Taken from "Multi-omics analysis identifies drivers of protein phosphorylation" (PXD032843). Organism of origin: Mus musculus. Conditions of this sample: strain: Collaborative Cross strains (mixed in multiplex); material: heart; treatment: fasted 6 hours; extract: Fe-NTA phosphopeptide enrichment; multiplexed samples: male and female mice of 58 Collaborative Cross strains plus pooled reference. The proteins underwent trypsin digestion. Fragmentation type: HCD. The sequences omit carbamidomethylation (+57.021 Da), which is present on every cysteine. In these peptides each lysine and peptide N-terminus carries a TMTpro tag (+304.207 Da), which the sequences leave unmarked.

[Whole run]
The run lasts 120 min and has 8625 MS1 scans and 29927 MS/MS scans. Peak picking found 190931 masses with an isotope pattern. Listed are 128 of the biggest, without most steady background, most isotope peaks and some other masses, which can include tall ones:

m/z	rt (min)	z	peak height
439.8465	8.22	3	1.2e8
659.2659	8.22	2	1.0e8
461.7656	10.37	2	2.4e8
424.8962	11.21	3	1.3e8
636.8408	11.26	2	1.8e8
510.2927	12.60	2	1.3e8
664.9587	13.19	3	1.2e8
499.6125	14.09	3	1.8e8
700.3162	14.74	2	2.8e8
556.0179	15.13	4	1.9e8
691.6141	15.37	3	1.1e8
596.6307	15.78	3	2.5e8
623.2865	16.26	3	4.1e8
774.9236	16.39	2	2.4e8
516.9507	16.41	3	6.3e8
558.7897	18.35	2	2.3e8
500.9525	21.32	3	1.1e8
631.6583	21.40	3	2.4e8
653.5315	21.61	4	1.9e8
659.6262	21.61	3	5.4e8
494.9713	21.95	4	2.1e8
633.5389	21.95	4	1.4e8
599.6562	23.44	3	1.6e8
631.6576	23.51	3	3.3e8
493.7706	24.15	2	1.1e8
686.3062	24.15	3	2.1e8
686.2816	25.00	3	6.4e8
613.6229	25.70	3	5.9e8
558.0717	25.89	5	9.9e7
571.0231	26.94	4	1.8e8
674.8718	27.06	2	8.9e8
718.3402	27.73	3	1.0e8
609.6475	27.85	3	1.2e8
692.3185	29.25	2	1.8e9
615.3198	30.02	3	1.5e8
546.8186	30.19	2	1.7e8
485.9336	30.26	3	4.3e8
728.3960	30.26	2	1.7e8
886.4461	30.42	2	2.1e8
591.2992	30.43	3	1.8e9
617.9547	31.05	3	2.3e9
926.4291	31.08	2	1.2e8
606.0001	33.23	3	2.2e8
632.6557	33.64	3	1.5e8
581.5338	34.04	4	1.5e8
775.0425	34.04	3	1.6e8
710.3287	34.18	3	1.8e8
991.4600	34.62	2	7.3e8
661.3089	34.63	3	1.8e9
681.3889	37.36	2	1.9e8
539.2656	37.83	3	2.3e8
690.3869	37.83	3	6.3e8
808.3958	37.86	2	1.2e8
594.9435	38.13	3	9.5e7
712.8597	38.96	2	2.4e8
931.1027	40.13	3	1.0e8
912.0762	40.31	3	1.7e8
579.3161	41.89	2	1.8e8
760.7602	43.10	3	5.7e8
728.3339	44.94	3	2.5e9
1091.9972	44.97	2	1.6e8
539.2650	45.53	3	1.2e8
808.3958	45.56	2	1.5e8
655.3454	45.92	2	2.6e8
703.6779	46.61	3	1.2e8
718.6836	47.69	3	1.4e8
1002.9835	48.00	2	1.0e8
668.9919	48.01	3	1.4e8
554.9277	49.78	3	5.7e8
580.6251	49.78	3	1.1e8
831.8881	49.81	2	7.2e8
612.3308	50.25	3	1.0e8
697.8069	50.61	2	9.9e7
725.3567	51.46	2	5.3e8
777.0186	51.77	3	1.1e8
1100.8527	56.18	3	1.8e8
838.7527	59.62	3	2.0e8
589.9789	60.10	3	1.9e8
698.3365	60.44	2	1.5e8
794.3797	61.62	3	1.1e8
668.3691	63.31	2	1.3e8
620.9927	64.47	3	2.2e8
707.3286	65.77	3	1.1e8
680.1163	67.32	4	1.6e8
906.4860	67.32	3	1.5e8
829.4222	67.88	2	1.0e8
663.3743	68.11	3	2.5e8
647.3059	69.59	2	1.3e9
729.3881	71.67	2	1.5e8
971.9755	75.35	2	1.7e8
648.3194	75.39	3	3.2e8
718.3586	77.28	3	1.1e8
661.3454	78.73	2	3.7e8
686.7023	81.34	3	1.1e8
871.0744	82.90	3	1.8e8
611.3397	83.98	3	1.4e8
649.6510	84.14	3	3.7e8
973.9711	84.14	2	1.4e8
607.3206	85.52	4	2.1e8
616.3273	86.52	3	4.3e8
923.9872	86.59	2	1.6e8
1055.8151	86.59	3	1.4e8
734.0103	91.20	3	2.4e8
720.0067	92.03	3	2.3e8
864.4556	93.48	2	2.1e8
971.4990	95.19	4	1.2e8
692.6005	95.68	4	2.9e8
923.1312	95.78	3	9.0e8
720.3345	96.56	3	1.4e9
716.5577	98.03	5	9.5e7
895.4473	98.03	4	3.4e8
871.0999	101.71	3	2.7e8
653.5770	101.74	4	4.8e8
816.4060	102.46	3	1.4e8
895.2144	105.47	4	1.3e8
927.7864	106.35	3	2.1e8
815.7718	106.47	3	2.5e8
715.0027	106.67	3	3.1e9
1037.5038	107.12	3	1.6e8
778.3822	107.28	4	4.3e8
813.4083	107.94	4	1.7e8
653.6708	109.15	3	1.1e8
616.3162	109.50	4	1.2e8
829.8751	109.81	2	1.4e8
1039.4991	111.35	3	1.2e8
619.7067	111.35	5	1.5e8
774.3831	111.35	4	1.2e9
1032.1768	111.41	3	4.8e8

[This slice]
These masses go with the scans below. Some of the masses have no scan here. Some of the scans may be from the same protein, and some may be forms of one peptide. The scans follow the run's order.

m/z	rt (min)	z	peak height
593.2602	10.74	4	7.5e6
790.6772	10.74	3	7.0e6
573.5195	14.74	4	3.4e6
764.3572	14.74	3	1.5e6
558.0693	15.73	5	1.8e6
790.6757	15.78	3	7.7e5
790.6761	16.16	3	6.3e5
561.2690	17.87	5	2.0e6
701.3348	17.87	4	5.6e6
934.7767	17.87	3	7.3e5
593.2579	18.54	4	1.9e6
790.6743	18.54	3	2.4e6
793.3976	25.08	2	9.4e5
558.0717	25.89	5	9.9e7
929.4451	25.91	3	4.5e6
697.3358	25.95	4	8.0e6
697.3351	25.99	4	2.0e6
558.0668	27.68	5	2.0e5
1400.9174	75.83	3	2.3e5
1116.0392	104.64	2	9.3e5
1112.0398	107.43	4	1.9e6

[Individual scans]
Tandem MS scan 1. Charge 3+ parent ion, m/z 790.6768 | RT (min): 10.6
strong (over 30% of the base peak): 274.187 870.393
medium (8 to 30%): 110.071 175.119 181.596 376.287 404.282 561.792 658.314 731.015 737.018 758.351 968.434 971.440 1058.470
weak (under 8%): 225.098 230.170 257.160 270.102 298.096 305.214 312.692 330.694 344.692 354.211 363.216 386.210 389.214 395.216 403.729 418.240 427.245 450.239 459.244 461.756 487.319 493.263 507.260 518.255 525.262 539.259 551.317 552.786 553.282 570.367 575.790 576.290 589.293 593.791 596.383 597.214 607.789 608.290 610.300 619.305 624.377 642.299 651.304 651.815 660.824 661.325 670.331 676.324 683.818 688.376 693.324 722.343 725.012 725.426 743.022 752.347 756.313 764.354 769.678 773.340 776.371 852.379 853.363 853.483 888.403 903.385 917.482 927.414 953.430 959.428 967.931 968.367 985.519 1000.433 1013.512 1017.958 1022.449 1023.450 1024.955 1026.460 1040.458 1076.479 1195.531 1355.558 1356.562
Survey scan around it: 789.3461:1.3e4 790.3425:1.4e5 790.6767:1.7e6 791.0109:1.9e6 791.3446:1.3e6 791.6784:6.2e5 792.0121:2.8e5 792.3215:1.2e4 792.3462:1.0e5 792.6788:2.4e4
Top hit: VM(ox)HTQCHSTPDS(ph)AEDVR - 95%
From: Alpha-2-HS-glycoprotein (Ahsg, P29699)
Fragment assignments:
110.07,imm H
175.12,y1
225.10,HS internal
257.16,y2-17
270.10,CH-28 internal
274.19,y2
298.10,CH internal
305.21,cleaved tag
344.69,b3^2
376.29,a1
386.21,b4-18^2
389.21,y3
395.22,b4^2
404.28,b1
450.24,b5-18^2
459.24,b5^2
487.32,b2-64
518.26,y4
539.26,b6^2
551.32,b2
589.29,y5
607.79,b7^2
608.29,b7^2+i
624.38,b3-64
642.30,b8-18^2
651.30,b8^2
658.31,y6-98
688.38,b3
725.43,b4-64
773.34,y7-98
853.48,b5-64
870.39,y8-98
917.48,b5
968.37,y8
971.44,y9-98
1013.51,b6-64
1058.47,y10-98
1195.53,y11-98
1355.56,y12-98
1356.56,y12-98+i

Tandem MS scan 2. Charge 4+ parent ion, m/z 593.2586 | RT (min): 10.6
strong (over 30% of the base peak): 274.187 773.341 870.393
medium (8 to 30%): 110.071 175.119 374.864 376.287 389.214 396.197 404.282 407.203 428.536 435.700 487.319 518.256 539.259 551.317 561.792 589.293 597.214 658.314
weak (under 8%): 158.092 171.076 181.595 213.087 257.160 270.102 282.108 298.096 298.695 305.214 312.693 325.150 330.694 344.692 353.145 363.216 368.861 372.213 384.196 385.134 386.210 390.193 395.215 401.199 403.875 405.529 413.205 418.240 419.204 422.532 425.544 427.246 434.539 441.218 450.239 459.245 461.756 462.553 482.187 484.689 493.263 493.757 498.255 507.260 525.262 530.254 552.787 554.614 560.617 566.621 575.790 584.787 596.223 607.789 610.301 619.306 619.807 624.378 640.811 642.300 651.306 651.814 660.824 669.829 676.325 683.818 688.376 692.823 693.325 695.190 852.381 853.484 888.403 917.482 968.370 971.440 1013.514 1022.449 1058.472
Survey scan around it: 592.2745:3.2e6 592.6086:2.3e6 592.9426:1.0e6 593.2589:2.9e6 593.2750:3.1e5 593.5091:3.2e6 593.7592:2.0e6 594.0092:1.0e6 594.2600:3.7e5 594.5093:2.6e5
The same neutral mass as scan 1, in a different charge state and at about the same time. Recurring here: that scan's b7^2, b8^2, y1, y2, y3, y4, y5 and y8.
Top hit: VM(ox)HTQCHSTPDS(ph)AEDVR - 99%
From: Alpha-2-HS-glycoprotein (Ahsg, P29699)
Fragment assignments:
110.07,imm H
158.09,y1-17
175.12,y1
213.09,PD internal
257.16,y2-17
270.10,CH-28 internal
274.19,y2
298.10,CH internal
305.21,cleaved tag
344.69,b3^2
376.29,a1
386.21,b4-18^2
389.21,y3
395.22,b4^2
404.28,b1
405.53,b7^3
434.54,b8^3
435.70,y8-98^2
450.24,b5-18^2
459.25,b5^2
484.69,y8^2
487.32,b2-64
518.26,y4
530.25,b6-18^2
539.26,b6^2
551.32,b2
589.29,y5
607.79,b7^2
624.38,b3-64
642.30,b8-18^2
651.31,b8^2
658.31,y6-98
688.38,b3
692.82,b9-18^2
693.33,b9-18^2+i
695.19,PDS(ph)AED internal
773.34,y7-98
853.48,b5-64
870.39,y8-98
917.48,b5
968.37,y8
971.44,y9-98
1013.51,b6-64
1058.47,y10-98

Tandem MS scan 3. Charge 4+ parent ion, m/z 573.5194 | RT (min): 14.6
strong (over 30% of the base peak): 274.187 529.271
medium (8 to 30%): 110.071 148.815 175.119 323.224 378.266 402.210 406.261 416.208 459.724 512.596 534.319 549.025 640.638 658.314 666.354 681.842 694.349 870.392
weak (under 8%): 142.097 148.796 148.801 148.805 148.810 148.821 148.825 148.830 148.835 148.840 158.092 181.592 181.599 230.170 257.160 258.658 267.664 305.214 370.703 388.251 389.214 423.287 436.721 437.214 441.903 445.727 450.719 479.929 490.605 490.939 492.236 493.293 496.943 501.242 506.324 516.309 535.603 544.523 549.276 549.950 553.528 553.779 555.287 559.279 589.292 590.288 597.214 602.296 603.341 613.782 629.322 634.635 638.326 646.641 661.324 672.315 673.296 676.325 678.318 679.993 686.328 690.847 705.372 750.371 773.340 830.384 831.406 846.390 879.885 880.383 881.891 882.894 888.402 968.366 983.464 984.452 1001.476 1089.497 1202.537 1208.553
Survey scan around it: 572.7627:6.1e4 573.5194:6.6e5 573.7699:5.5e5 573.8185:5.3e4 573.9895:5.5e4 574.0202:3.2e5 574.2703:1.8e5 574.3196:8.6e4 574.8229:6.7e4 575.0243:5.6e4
Top hit: VM(ox)HTQCHSTPDSAEDVR isolated at M+1 - 85%
From: Alpha-2-HS-glycoprotein (Ahsg, P29699)
Fragment assignments:
110.07,imm H
158.09,y1-17
175.12,y1
257.16,y2-17
274.19,y2
305.21,cleaved tag
389.21,y3
589.29,y5
658.31,y6-18
676.33,y6
773.34,y7-18
870.39,y8-18
888.40,y8

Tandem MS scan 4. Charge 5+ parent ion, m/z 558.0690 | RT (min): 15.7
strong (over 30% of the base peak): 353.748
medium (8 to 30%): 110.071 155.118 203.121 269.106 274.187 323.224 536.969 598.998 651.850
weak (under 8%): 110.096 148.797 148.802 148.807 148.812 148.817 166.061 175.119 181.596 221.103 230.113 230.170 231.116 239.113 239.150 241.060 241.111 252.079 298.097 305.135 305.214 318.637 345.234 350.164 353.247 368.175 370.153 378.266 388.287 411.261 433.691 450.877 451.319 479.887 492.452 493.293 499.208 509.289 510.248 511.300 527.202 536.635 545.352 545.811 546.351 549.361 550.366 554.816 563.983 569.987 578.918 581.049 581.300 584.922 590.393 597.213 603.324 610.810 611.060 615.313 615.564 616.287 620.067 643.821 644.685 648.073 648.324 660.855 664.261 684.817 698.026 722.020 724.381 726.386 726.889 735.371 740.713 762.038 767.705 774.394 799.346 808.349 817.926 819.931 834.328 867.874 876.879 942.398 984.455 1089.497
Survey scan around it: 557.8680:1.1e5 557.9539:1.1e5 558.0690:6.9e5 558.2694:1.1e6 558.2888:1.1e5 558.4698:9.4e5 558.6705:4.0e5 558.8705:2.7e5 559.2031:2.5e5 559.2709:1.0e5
Top hit: VMHTQCHSTPDS(ph)AEDVRK - 50% / VMHTQCHST(ph)PDSAEDVRK - 20% / VMHTQCHS(ph)TPDSAEDVRK - 15%
From: Alpha-2-HS-glycoprotein (Ahsg, P29699)
Fragment assignments (first sequence):
110.07,imm H
305.21,cleaved tag
345.23,y3-17^2
353.75,y3^2
370.15,MHT internal
411.26,y4^2
451.32,y1
511.30,y6^2
527.20,HTQC internal
545.81,y7-98^2
590.39,y2-17
603.32,y8-98^2
651.85,y9-98^2
684.82,b9-18^2

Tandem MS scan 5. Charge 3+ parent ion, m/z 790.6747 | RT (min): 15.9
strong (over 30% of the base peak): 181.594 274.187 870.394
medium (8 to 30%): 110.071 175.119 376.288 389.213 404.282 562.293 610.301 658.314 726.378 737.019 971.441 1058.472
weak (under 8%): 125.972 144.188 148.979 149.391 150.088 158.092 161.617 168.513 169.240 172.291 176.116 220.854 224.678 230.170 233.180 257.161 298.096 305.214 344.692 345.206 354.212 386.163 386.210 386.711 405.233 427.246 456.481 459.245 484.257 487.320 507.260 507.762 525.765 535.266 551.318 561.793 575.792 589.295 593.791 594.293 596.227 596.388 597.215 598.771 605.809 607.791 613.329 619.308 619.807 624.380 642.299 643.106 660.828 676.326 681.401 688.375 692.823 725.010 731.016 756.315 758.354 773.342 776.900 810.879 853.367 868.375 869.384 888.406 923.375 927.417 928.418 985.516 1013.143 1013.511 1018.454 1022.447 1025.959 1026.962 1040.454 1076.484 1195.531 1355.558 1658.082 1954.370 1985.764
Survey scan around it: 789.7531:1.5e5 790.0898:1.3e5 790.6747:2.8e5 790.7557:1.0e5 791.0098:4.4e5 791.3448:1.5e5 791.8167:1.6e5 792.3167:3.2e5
The same neutral mass as scan 2, in a different charge state, but 5 min later. A modification may sit on another residue here, which would move the fragments between the two sites. Recurring here: scan 2's b3, b3^2, b5^2, b7^2, y1, y2, y3 and y5.
Top hit: VM(ox)HTQCHST(ph)PDSAEDVR - 65% / VM(ox)HTQCHS(ph)TPDSAEDVR - 30%
From: Alpha-2-HS-glycoprotein (Ahsg, P29699)
Fragment assignments (first sequence):
110.07,imm H
158.09,y1-17
175.12,y1
257.16,y2-17
274.19,y2
298.10,CH internal
305.21,cleaved tag
344.69,b3^2
376.29,a1
386.21,b4-18^2
389.21,y3
404.28,b1
459.25,b5^2
487.32,b2-64
551.32,b2
589.30,y5
607.79,b7^2
624.38,b3-64
642.30,b8-18^2
658.31,y6-18
676.33,y6
688.38,b3
692.82,b9-98^2
773.34,y7-18
870.39,y8-18
888.41,y8
971.44,y9-98
1013.51,b6-64
1058.47,y10-98
1195.53,y11-98
1355.56,y12-98

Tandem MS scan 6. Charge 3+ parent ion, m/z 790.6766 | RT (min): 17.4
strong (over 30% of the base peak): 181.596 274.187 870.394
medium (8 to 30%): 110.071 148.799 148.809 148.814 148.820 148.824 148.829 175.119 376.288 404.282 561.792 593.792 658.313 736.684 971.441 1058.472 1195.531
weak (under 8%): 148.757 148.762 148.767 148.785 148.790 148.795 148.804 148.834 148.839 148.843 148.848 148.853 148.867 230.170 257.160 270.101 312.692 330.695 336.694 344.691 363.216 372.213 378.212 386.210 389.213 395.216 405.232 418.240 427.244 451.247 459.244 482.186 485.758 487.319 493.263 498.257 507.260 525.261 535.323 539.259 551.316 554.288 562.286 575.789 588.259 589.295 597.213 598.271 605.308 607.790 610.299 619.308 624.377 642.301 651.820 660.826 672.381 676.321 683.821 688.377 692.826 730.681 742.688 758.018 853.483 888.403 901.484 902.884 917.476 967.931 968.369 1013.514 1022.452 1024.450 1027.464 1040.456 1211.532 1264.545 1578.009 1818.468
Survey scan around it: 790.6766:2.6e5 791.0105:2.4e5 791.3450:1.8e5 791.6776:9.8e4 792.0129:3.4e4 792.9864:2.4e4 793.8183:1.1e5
Top hit: VM(ox)HTQCHST(ph)PDSAEDVR - 45% / VM(ox)HTQCHSTPDS(ph)AEDVR - 45% / VM(ox)HTQCHS(ph)TPDSAEDVR - 10%
From: Alpha-2-HS-glycoprotein (Ahsg, P29699)
Fragment assignments (first sequence):
110.07,imm H
175.12,y1
257.16,y2-17
274.19,y2
344.69,b3^2
376.29,a1
386.21,b4-18^2
389.21,y3
395.22,b4^2
404.28,b1
459.24,b5^2
487.32,b2-64
539.26,b6^2
551.32,b2
589.30,y5
598.27,y11-98^2
607.79,b7^2
624.38,b3-64
642.30,b8-18^2
658.31,y6-18
676.32,y6
688.38,b3
692.83,b9-98^2
758.02,precursor-98^3
853.48,b5-64
870.39,y8-18
888.40,y8
917.48,b5
971.44,y9-98
1013.51,b6-64
1058.47,y10-98
1195.53,y11-98

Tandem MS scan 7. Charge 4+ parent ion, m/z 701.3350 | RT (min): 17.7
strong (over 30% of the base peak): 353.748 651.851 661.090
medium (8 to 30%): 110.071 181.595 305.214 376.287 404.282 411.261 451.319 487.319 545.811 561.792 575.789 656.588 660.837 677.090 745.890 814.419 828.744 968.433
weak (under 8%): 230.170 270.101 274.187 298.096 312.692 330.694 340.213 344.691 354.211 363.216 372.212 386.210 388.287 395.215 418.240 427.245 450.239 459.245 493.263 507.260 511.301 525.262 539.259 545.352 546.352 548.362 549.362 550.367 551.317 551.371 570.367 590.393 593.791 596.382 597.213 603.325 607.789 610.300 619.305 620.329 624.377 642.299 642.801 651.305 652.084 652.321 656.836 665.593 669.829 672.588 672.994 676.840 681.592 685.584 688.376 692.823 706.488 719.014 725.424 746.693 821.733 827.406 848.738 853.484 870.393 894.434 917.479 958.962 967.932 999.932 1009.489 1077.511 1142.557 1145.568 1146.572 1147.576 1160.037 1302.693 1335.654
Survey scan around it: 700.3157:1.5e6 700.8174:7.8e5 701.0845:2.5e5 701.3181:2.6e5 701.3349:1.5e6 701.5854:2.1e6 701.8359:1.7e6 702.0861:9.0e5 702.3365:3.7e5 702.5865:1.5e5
Relative to scan 1, the neutral mass is about 432.30 Da heavier. Recurring here: scan 1's b3, b3^2, b4^2, b5, b5^2, b6^2, b7^2 and b8^2. Shifted by that mass: that scan's y2 to 706.49 (y3 here).
Top hit: VM(ox)HTQCHSTPDS(ph)AEDVRK - 99%
From: Alpha-2-HS-glycoprotein (Ahsg, P29699)
Fragment assignments:
110.07,imm H
270.10,CH-28 internal
298.10,CH internal
305.21,cleaved tag
344.69,b3^2
353.75,y3^2
376.29,a1
386.21,b4-18^2
395.22,b4^2
404.28,b1
411.26,y4^2
450.24,b5-18^2
451.32,y1
459.25,b5^2
487.32,b2-64
511.30,y6^2
539.26,b6^2
545.81,y7-98^2
551.32,b2
590.39,y2-17
603.33,y8-98^2
607.79,b7^2
624.38,b3-64
642.30,b8-18^2
642.80,b8-18^2+i
651.31,b8^2
651.85,y9-98^2
676.84,precursor-98^4
688.38,b3
692.82,b9-18^2
706.49,y3
725.42,b4-64
745.89,y11-98^2
814.42,y12-98^2
853.48,b5-64
894.43,y13-98^2
917.48,b5
999.93,b15-98^2
1077.51,b6
1302.69,y9-98

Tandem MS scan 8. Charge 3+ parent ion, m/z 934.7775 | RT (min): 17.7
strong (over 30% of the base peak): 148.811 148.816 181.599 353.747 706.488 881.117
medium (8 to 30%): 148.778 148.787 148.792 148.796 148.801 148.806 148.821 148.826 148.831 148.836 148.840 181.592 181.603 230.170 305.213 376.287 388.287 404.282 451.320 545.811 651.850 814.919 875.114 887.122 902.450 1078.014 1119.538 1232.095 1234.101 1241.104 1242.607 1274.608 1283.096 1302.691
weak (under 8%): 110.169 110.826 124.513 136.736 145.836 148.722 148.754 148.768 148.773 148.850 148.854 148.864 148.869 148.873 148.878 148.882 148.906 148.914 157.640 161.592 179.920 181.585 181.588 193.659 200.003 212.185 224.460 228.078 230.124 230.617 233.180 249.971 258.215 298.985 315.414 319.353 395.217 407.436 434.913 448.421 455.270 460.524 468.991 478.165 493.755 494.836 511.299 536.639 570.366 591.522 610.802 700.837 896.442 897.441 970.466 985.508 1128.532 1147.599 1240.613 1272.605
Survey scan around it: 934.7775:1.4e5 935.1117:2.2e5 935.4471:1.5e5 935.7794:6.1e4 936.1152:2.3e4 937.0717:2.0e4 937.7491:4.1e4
Same neutral mass as scan 7, at another charge and at about the same time. Shared peaks include that scan's b1, b4^2, y1, y3, y3^2 and y6^2.
Top hit: VM(ox)HTQCHSTPDS(ph)AEDVRK - 90%
From: Alpha-2-HS-glycoprotein (Ahsg, P29699)
Fragment assignments:
305.21,cleaved tag
353.75,y3^2
376.29,a1
395.22,b4^2
404.28,b1
451.32,y1
511.30,y6^2
545.81,y7-98^2
651.85,y9-98^2
700.84,y9^2
706.49,y3
1302.69,y9-98

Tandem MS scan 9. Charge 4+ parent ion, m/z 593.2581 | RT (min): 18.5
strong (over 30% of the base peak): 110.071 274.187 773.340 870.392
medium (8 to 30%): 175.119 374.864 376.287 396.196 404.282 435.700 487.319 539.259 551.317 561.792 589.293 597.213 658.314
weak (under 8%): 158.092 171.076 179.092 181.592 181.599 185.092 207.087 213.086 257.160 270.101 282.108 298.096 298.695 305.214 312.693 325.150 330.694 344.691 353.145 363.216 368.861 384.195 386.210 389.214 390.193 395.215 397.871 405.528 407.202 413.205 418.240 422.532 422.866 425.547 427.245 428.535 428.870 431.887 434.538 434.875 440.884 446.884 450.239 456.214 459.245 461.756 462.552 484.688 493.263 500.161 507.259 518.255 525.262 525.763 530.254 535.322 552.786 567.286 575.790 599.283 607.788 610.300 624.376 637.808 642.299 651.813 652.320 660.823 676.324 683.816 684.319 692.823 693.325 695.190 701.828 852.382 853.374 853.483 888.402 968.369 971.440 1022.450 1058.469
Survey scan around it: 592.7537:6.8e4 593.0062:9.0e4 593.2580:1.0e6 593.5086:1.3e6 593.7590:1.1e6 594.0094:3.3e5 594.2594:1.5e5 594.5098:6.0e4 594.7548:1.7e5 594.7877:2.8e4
The same precursor as scan 2, but 8 min later. The peaks in common include scan 2's b8^3, y1, y2, y3, y4, y5, y8 and y8^2.
Top hit: VM(ox)HTQCHSTPDS(ph)AEDVR - 99%
From: Alpha-2-HS-glycoprotein (Ahsg, P29699)
Fragment assignments:
110.07,imm H
158.09,y1-17
175.12,y1
185.09,PD-28 internal
213.09,PD internal
257.16,y2-17
270.10,CH-28 internal
274.19,y2
298.10,CH internal
305.21,cleaved tag
344.69,b3^2
376.29,a1
386.21,b4-18^2
389.21,y3
395.22,b4^2
404.28,b1
405.53,b7^3
434.54,b8^3
434.88,b8^3+i
435.70,y8-98^2
450.24,b5-18^2
459.25,b5^2
484.69,y8^2
487.32,b2-64
518.26,y4
530.25,b6-18^2
539.26,b6^2
551.32,b2
589.29,y5
607.79,b7^2
624.38,b3-64
642.30,b8-18^2
658.31,y6-98
692.82,b9-18^2
693.33,b9-18^2+i
695.19,PDS(ph)AED internal
701.83,b9^2
773.34,y7-98
853.48,b5-64
870.39,y8-98
968.37,y8
971.44,y9-98
1058.47,y10-98

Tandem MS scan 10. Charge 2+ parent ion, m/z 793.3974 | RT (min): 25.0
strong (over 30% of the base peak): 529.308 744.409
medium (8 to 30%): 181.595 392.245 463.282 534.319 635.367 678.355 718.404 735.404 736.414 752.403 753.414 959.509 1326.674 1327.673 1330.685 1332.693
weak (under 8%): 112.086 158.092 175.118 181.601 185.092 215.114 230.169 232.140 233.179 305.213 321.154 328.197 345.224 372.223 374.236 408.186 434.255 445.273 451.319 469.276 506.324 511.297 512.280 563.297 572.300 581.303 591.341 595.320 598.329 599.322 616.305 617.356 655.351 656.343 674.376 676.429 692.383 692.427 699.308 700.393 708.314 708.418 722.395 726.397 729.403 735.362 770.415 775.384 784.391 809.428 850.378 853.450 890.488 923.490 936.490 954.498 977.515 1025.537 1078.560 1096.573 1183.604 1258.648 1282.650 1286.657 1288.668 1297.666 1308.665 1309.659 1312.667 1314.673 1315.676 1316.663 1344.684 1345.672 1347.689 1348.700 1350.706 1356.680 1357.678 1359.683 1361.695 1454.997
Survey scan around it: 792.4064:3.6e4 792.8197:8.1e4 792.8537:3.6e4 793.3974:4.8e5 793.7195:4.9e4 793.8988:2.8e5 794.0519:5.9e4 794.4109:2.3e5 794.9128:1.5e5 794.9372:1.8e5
Top hit: no reliable match

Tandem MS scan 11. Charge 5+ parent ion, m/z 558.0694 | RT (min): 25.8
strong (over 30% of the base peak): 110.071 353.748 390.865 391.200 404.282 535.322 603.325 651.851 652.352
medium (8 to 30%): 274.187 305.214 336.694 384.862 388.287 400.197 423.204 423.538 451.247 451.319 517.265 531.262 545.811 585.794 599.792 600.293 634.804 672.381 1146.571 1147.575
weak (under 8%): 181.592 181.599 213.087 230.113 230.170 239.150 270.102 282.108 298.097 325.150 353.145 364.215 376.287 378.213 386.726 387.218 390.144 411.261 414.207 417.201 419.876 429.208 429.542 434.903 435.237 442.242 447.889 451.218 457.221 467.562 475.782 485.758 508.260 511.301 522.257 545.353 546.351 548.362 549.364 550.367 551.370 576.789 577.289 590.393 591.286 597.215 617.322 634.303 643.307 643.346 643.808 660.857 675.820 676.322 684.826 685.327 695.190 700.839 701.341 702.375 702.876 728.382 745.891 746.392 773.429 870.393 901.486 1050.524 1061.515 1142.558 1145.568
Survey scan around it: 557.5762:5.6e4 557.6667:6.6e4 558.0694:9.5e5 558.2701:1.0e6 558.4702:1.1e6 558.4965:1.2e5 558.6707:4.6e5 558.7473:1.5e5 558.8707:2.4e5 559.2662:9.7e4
Compared with scan 8, the neutral mass is about 16.00 Da lighter. The peaks in common include that scan's b1, y1, y3^2, y6^2 and y9^2. Moved by the same mass, divided by the ion's charge: scan 8's b4^2 to 387.22.
Top hit: VMHTQCHSTPDS(ph)AEDVRK - 95%
From: Alpha-2-HS-glycoprotein (Ahsg, P29699)
Fragment assignments:
110.07,imm H
213.09,PD internal
230.11,TQ internal
270.10,CH-28 internal
298.10,CH internal
305.21,cleaved tag
336.69,b3^2
353.75,y3^2
376.29,a1
378.21,b4-18^2
387.22,b4^2
390.14,TQC internal
400.20,b7^3
404.28,b1
411.26,y4^2
429.21,b8^3
429.54,b8^3+i
442.24,b5-18^2
451.25,b5^2
451.32,y1
467.56,y9^3
475.78,y5^2
511.30,y6^2
522.26,b6-18^2
531.26,b6^2
535.32,b2
545.81,y7-98^2
585.79,y7-18^2
590.39,y2-17
599.79,b7^2
600.29,b7^2+i
603.33,y8-98^2
634.30,b8-18^2
634.80,b8-18^2+i
643.31,b8^2
643.81,b8^2+i
651.85,y9-98^2
652.35,y9-98^2+i
672.38,b3
684.83,b9-18^2
695.19,PDS(ph)AED internal
700.84,y9^2
701.34,y9^2+i
702.38,y10-98^2
745.89,y11-98^2
746.39,y11-98^2+i
773.43,b4
901.49,b5
1061.52,b6

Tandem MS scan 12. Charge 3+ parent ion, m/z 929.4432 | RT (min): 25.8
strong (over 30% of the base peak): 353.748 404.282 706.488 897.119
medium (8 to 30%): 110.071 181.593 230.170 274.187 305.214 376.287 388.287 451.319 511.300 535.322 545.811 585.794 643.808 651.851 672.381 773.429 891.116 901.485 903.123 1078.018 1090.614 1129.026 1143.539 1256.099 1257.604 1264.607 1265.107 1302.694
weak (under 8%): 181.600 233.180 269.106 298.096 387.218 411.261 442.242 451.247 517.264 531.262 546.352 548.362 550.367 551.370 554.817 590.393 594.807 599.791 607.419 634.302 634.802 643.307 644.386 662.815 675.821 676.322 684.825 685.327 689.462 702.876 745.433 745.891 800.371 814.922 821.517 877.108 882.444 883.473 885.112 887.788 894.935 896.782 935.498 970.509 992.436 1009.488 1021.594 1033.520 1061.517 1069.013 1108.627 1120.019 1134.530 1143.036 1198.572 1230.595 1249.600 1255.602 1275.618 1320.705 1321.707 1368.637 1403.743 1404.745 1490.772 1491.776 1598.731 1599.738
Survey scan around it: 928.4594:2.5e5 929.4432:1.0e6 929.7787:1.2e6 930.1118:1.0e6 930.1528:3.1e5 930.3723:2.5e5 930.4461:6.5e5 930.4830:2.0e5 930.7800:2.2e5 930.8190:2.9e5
Same neutral mass as scan 11, at another charge and at about the same time. Shared peaks include that scan's b6, b6^2, b7^2, b8^2, y1, y3^2, y4^2 and y6^2.
Top hit: VMHTQCHSTPDS(ph)AEDVRK - 80% / VMHTQCHST(ph)PDSAEDVRK - 15%
From: Alpha-2-HS-glycoprotein (Ahsg, P29699)
Fragment assignments (first sequence):
110.07,imm H
269.11,MH internal
298.10,CH internal
305.21,cleaved tag
353.75,y3^2
376.29,a1
387.22,b4^2
404.28,b1
411.26,y4^2
442.24,b5-18^2
451.25,b5^2
451.32,y1
511.30,y6^2
531.26,b6^2
535.32,b2
545.81,y7-98^2
585.79,y7-18^2
590.39,y2-17
599.79,b7^2
607.42,y2
634.30,b8-18^2
634.80,b8-18^2+i
643.31,b8^2
643.81,b8^2+i
644.39,a3
651.85,y9-98^2
672.38,b3
684.83,b9-18^2
685.33,b9-18^2+i
689.46,y3-17
706.49,y3
745.43,a4
745.89,y11-98^2
773.43,b4
821.52,y4
883.47,b5-18
896.78,precursor-98^3
901.49,b5
1021.59,y6
1033.52,a6
1061.52,b6
1090.61,y7-98
1143.04,y17-98^2
1198.57,b7
1302.69,y9-98
1368.64,b9-18
1403.74,y10-98
1404.75,y10-98+i
1490.77,y11-98
1491.78,y11-98+i
1598.73,b11
1599.74,b11+i

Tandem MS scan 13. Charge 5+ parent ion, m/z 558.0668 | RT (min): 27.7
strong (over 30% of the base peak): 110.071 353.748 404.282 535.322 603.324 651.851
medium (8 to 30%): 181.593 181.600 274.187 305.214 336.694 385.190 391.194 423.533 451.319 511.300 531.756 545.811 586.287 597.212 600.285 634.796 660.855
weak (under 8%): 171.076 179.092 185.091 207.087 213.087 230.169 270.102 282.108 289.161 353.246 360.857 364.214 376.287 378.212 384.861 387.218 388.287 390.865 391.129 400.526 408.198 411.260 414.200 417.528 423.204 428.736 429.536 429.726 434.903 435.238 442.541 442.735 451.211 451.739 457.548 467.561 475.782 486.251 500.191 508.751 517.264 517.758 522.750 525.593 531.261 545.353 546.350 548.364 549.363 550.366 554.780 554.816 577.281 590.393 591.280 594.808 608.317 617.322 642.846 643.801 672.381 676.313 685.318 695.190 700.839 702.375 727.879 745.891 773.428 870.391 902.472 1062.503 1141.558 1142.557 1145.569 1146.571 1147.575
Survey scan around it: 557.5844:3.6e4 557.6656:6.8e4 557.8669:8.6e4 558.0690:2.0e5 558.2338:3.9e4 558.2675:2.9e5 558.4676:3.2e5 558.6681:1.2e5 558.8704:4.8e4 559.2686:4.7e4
Same precursor as scan 11, but 2 min later. Shared peaks include scan 11's b6^2, y1, y3^2, y4^2, y5^2, y6^2, y9^2 and y9^3.
Top hit: VMHTQCHSTPDS(ph)AEDVRK - 85%
From: Alpha-2-HS-glycoprotein (Ahsg, P29699)
Fragment assignments:
110.07,imm H
185.09,PD-28 internal
213.09,PD internal
305.21,cleaved tag
336.69,b3^2
353.75,y3^2
376.29,a1
378.21,b4-18^2
387.22,b4^2
404.28,b1
411.26,y4^2
442.74,b5-17^2
451.32,y1
467.56,y9^3
475.78,y5^2
511.30,y6^2
522.75,b6-17^2
531.26,b6^2
535.32,b2
545.81,y7-98^2
586.29,y7-17^2
590.39,y2-17
591.28,b7-17^2
603.32,y8-98^2
634.80,b8-17^2
643.80,y8-17^2
651.85,y9-98^2
672.38,b3
685.32,b9-17^2
695.19,PDS(ph)AED internal
700.84,y9^2
702.38,y10-98^2
745.89,y11-98^2
773.43,b4

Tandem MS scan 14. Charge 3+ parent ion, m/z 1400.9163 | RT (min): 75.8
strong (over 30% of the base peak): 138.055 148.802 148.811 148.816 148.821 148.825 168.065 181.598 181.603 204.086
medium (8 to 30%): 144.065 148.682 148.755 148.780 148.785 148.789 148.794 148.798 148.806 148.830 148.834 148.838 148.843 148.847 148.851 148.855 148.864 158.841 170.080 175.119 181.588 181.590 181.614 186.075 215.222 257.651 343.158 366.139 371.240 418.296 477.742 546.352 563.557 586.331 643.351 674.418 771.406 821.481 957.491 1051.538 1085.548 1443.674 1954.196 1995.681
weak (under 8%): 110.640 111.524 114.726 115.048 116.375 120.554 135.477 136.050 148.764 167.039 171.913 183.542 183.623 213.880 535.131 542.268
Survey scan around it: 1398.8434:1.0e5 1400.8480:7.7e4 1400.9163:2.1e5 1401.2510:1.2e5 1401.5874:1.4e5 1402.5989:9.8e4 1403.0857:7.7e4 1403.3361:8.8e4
Top hit: IQQFDDEEEEEEEGQGSAESDGEY(ph)GAWQGSQPVR isolated at M+1 - 40% / IQQFDDEEEEEEEGQGSAES(ph)DGEYGAWQGSQPVR isolated at M+1 - 30% / IQQFDDEEEEEEEGQGS(ph)AESDGEYGAWQGSQPVR isolated at M+1 - 20%
From: Serine/threonine-protein phosphatase 6 regulatory subunit 1 (Ppp6r1, Q7TSI3)
Fragment assignments (first sequence):
175.12,y1
371.24,y3
418.30,b1
546.35,b2
586.33,y5
643.35,y6
674.42,b3
771.41,y7
821.48,b4
957.49,y8
1051.54,b6
1085.55,y10

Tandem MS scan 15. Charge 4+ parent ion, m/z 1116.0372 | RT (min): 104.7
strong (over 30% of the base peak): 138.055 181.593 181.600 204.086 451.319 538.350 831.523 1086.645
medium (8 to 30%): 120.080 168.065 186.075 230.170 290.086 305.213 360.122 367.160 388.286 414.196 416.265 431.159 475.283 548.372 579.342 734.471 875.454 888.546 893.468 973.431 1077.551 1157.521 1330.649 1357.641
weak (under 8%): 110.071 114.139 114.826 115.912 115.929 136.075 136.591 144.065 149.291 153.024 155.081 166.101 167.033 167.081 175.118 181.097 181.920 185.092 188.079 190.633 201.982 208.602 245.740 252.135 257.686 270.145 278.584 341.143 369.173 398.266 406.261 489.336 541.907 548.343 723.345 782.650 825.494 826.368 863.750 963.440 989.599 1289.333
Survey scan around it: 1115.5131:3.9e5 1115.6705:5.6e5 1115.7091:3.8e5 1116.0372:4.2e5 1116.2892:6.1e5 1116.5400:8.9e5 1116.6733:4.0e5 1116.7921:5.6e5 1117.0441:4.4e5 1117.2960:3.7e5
Top hit: TS(ph)PSSFPSPSTQPPGPSWTATFDTVPM(ox)DAPTGPPVSK - 80% / TSPS(ph)SFPSPSTQPPGPSWTATFDTVPM(ox)DAPTGPPVSK - 5%
From: Serine/threonine-protein phosphatase 6 regulatory subunit 1 (Ppp6r1, Q7TSI3)
Fragment assignments (first sequence):
120.08,imm F
252.14,PPG internal
270.15,APT internal
305.21,cleaved tag
360.12,PM(ox)D internal
369.17,PSPS internal
406.26,b1
414.20,PSTQ internal
416.27,y5^2
431.16,PM(ox)DA internal
451.32,y1
475.28,b2-98
538.35,y2
579.34,y9^2
734.47,y4
826.37,b5-18
831.52,y5
888.55,y6
893.47,b6-98
973.43,b6-18
989.60,y7
1077.55,b8-98
1086.65,y8
1157.52,b8-18

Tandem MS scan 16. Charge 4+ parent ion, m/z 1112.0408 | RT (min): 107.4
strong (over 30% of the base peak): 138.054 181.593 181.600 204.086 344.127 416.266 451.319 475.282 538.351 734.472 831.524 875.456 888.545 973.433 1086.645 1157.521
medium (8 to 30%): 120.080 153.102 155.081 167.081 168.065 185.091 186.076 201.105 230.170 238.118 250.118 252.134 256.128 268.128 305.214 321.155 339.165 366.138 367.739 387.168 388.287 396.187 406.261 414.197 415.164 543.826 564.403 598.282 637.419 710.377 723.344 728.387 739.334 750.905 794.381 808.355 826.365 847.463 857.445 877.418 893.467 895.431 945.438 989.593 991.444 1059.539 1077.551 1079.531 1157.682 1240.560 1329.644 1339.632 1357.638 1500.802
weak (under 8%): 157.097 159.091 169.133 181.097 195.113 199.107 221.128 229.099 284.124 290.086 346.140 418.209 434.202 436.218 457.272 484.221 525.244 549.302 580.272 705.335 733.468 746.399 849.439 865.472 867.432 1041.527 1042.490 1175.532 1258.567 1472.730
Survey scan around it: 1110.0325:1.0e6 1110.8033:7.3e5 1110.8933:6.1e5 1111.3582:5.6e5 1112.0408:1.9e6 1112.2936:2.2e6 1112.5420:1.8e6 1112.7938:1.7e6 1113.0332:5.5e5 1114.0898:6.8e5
Top hit: TS(ph)PSSFPSPSTQPPGPSWTATFDTVPMDAPTGPPVSK - 90%
From: Serine/threonine-protein phosphatase 6 regulatory subunit 1 (Ppp6r1, Q7TSI3)
Fragment assignments:
120.08,imm F
155.08,PG internal
157.10,PS-28 internal
159.09,imm W
167.08,PS-18 internal
181.10,PT-18 internal
185.09,PS internal
195.11,PP internal
199.11,PT internal
201.11,PM-28 internal
229.10,PM internal
238.12,PTG-18 internal
252.13,PPG internal
256.13,PTG internal
284.12,DAP internal
305.21,cleaved tag
339.17,PGPS internal
344.13,PMD internal
367.74,y4^2
406.26,b1
414.20,PSTQ internal
415.16,PMDA internal
416.27,y5^2
436.22,PPGPS internal
451.32,y1
475.28,b2-98
525.24,PGPSW internal
538.35,y2
543.83,y8^2
549.30,PTGPPV internal
598.28,PSPSTQ internal
637.42,y3
734.47,y4
739.33,b4-18
746.40,b5-98
750.91,y12^2
826.37,b5-18
831.52,y5
888.55,y6
893.47,b6-98
973.43,b6-18
989.59,y7
991.44,b6
1059.54,y18-17^2
1077.55,b8-98
1086.65,y8
1157.52,b8-18
1157.68,y9
1175.53,b8
1500.80,y12

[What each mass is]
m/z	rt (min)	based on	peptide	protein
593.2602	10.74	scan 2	VM(ox)HTQCHSTPDS(ph)AEDVR	Ahsg
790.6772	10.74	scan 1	VM(ox)HTQCHSTPDS(ph)AEDVR	Ahsg
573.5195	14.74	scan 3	VM(ox)HTQCHSTPDSAEDVR isolated at M+1	Ahsg
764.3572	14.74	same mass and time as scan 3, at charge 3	VM(ox)HTQCHSTPDSAEDVR isolated at M+1	Ahsg
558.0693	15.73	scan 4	VMHTQCHSTPDS(ph)AEDVRK (site uncertain)	Ahsg
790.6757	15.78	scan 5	VM(ox)HTQCHST(ph)PDSAEDVR (site uncertain)	Ahsg
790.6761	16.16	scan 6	VM(ox)HTQCHST(ph)PDSAEDVR (site uncertain)	Ahsg
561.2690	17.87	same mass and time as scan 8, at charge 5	VM(ox)HTQCHSTPDS(ph)AEDVRK	Ahsg
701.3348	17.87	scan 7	VM(ox)HTQCHSTPDS(ph)AEDVRK	Ahsg
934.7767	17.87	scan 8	VM(ox)HTQCHSTPDS(ph)AEDVRK	Ahsg
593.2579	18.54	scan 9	VM(ox)HTQCHSTPDS(ph)AEDVR	Ahsg
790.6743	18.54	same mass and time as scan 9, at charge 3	VM(ox)HTQCHSTPDS(ph)AEDVR	Ahsg
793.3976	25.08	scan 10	unassigned	-
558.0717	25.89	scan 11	VMHTQCHSTPDS(ph)AEDVRK	Ahsg
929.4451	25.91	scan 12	VMHTQCHSTPDS(ph)AEDVRK (site uncertain)	Ahsg
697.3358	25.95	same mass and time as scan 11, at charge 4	VMHTQCHSTPDS(ph)AEDVRK	Ahsg
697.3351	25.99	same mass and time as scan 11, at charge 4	VMHTQCHSTPDS(ph)AEDVRK	Ahsg
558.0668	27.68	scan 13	VMHTQCHSTPDS(ph)AEDVRK	Ahsg
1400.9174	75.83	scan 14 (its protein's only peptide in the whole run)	IQQFDDEEEEEEEGQGSAESDGEY(ph)GAWQGSQPVR isolated at M+1 (site uncertain)	Ppp6r1 (rests on one peptide)
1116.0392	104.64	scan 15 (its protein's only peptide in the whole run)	TS(ph)PSSFPSPSTQPPGPSWTATFDTVPM(ox)DAPTGPPVSK (site uncertain)	Ppp6r1 (rests on one peptide)
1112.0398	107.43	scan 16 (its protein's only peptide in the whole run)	TS(ph)PSSFPSPSTQPPGPSWTATFDTVPMDAPTGPPVSK	Ppp6r1 (rests on one peptide)

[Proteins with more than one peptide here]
- Scans 1, 2, 3, 4, 5, 6, 7, 8, 9, 11, 12 and 13: 2 peptides of Alpha-2-HS-glycoprotein (Ahsg, P29699). These scans cover residues 127-144 of its 345 residues.
- Scans 14, 15 and 16: 2 peptides of Serine/threonine-protein phosphatase 6 regulatory subunit 1 (Ppp6r1, Q7TSI3). These scans cover residues 617-650 and 691-727 of its 856 residues.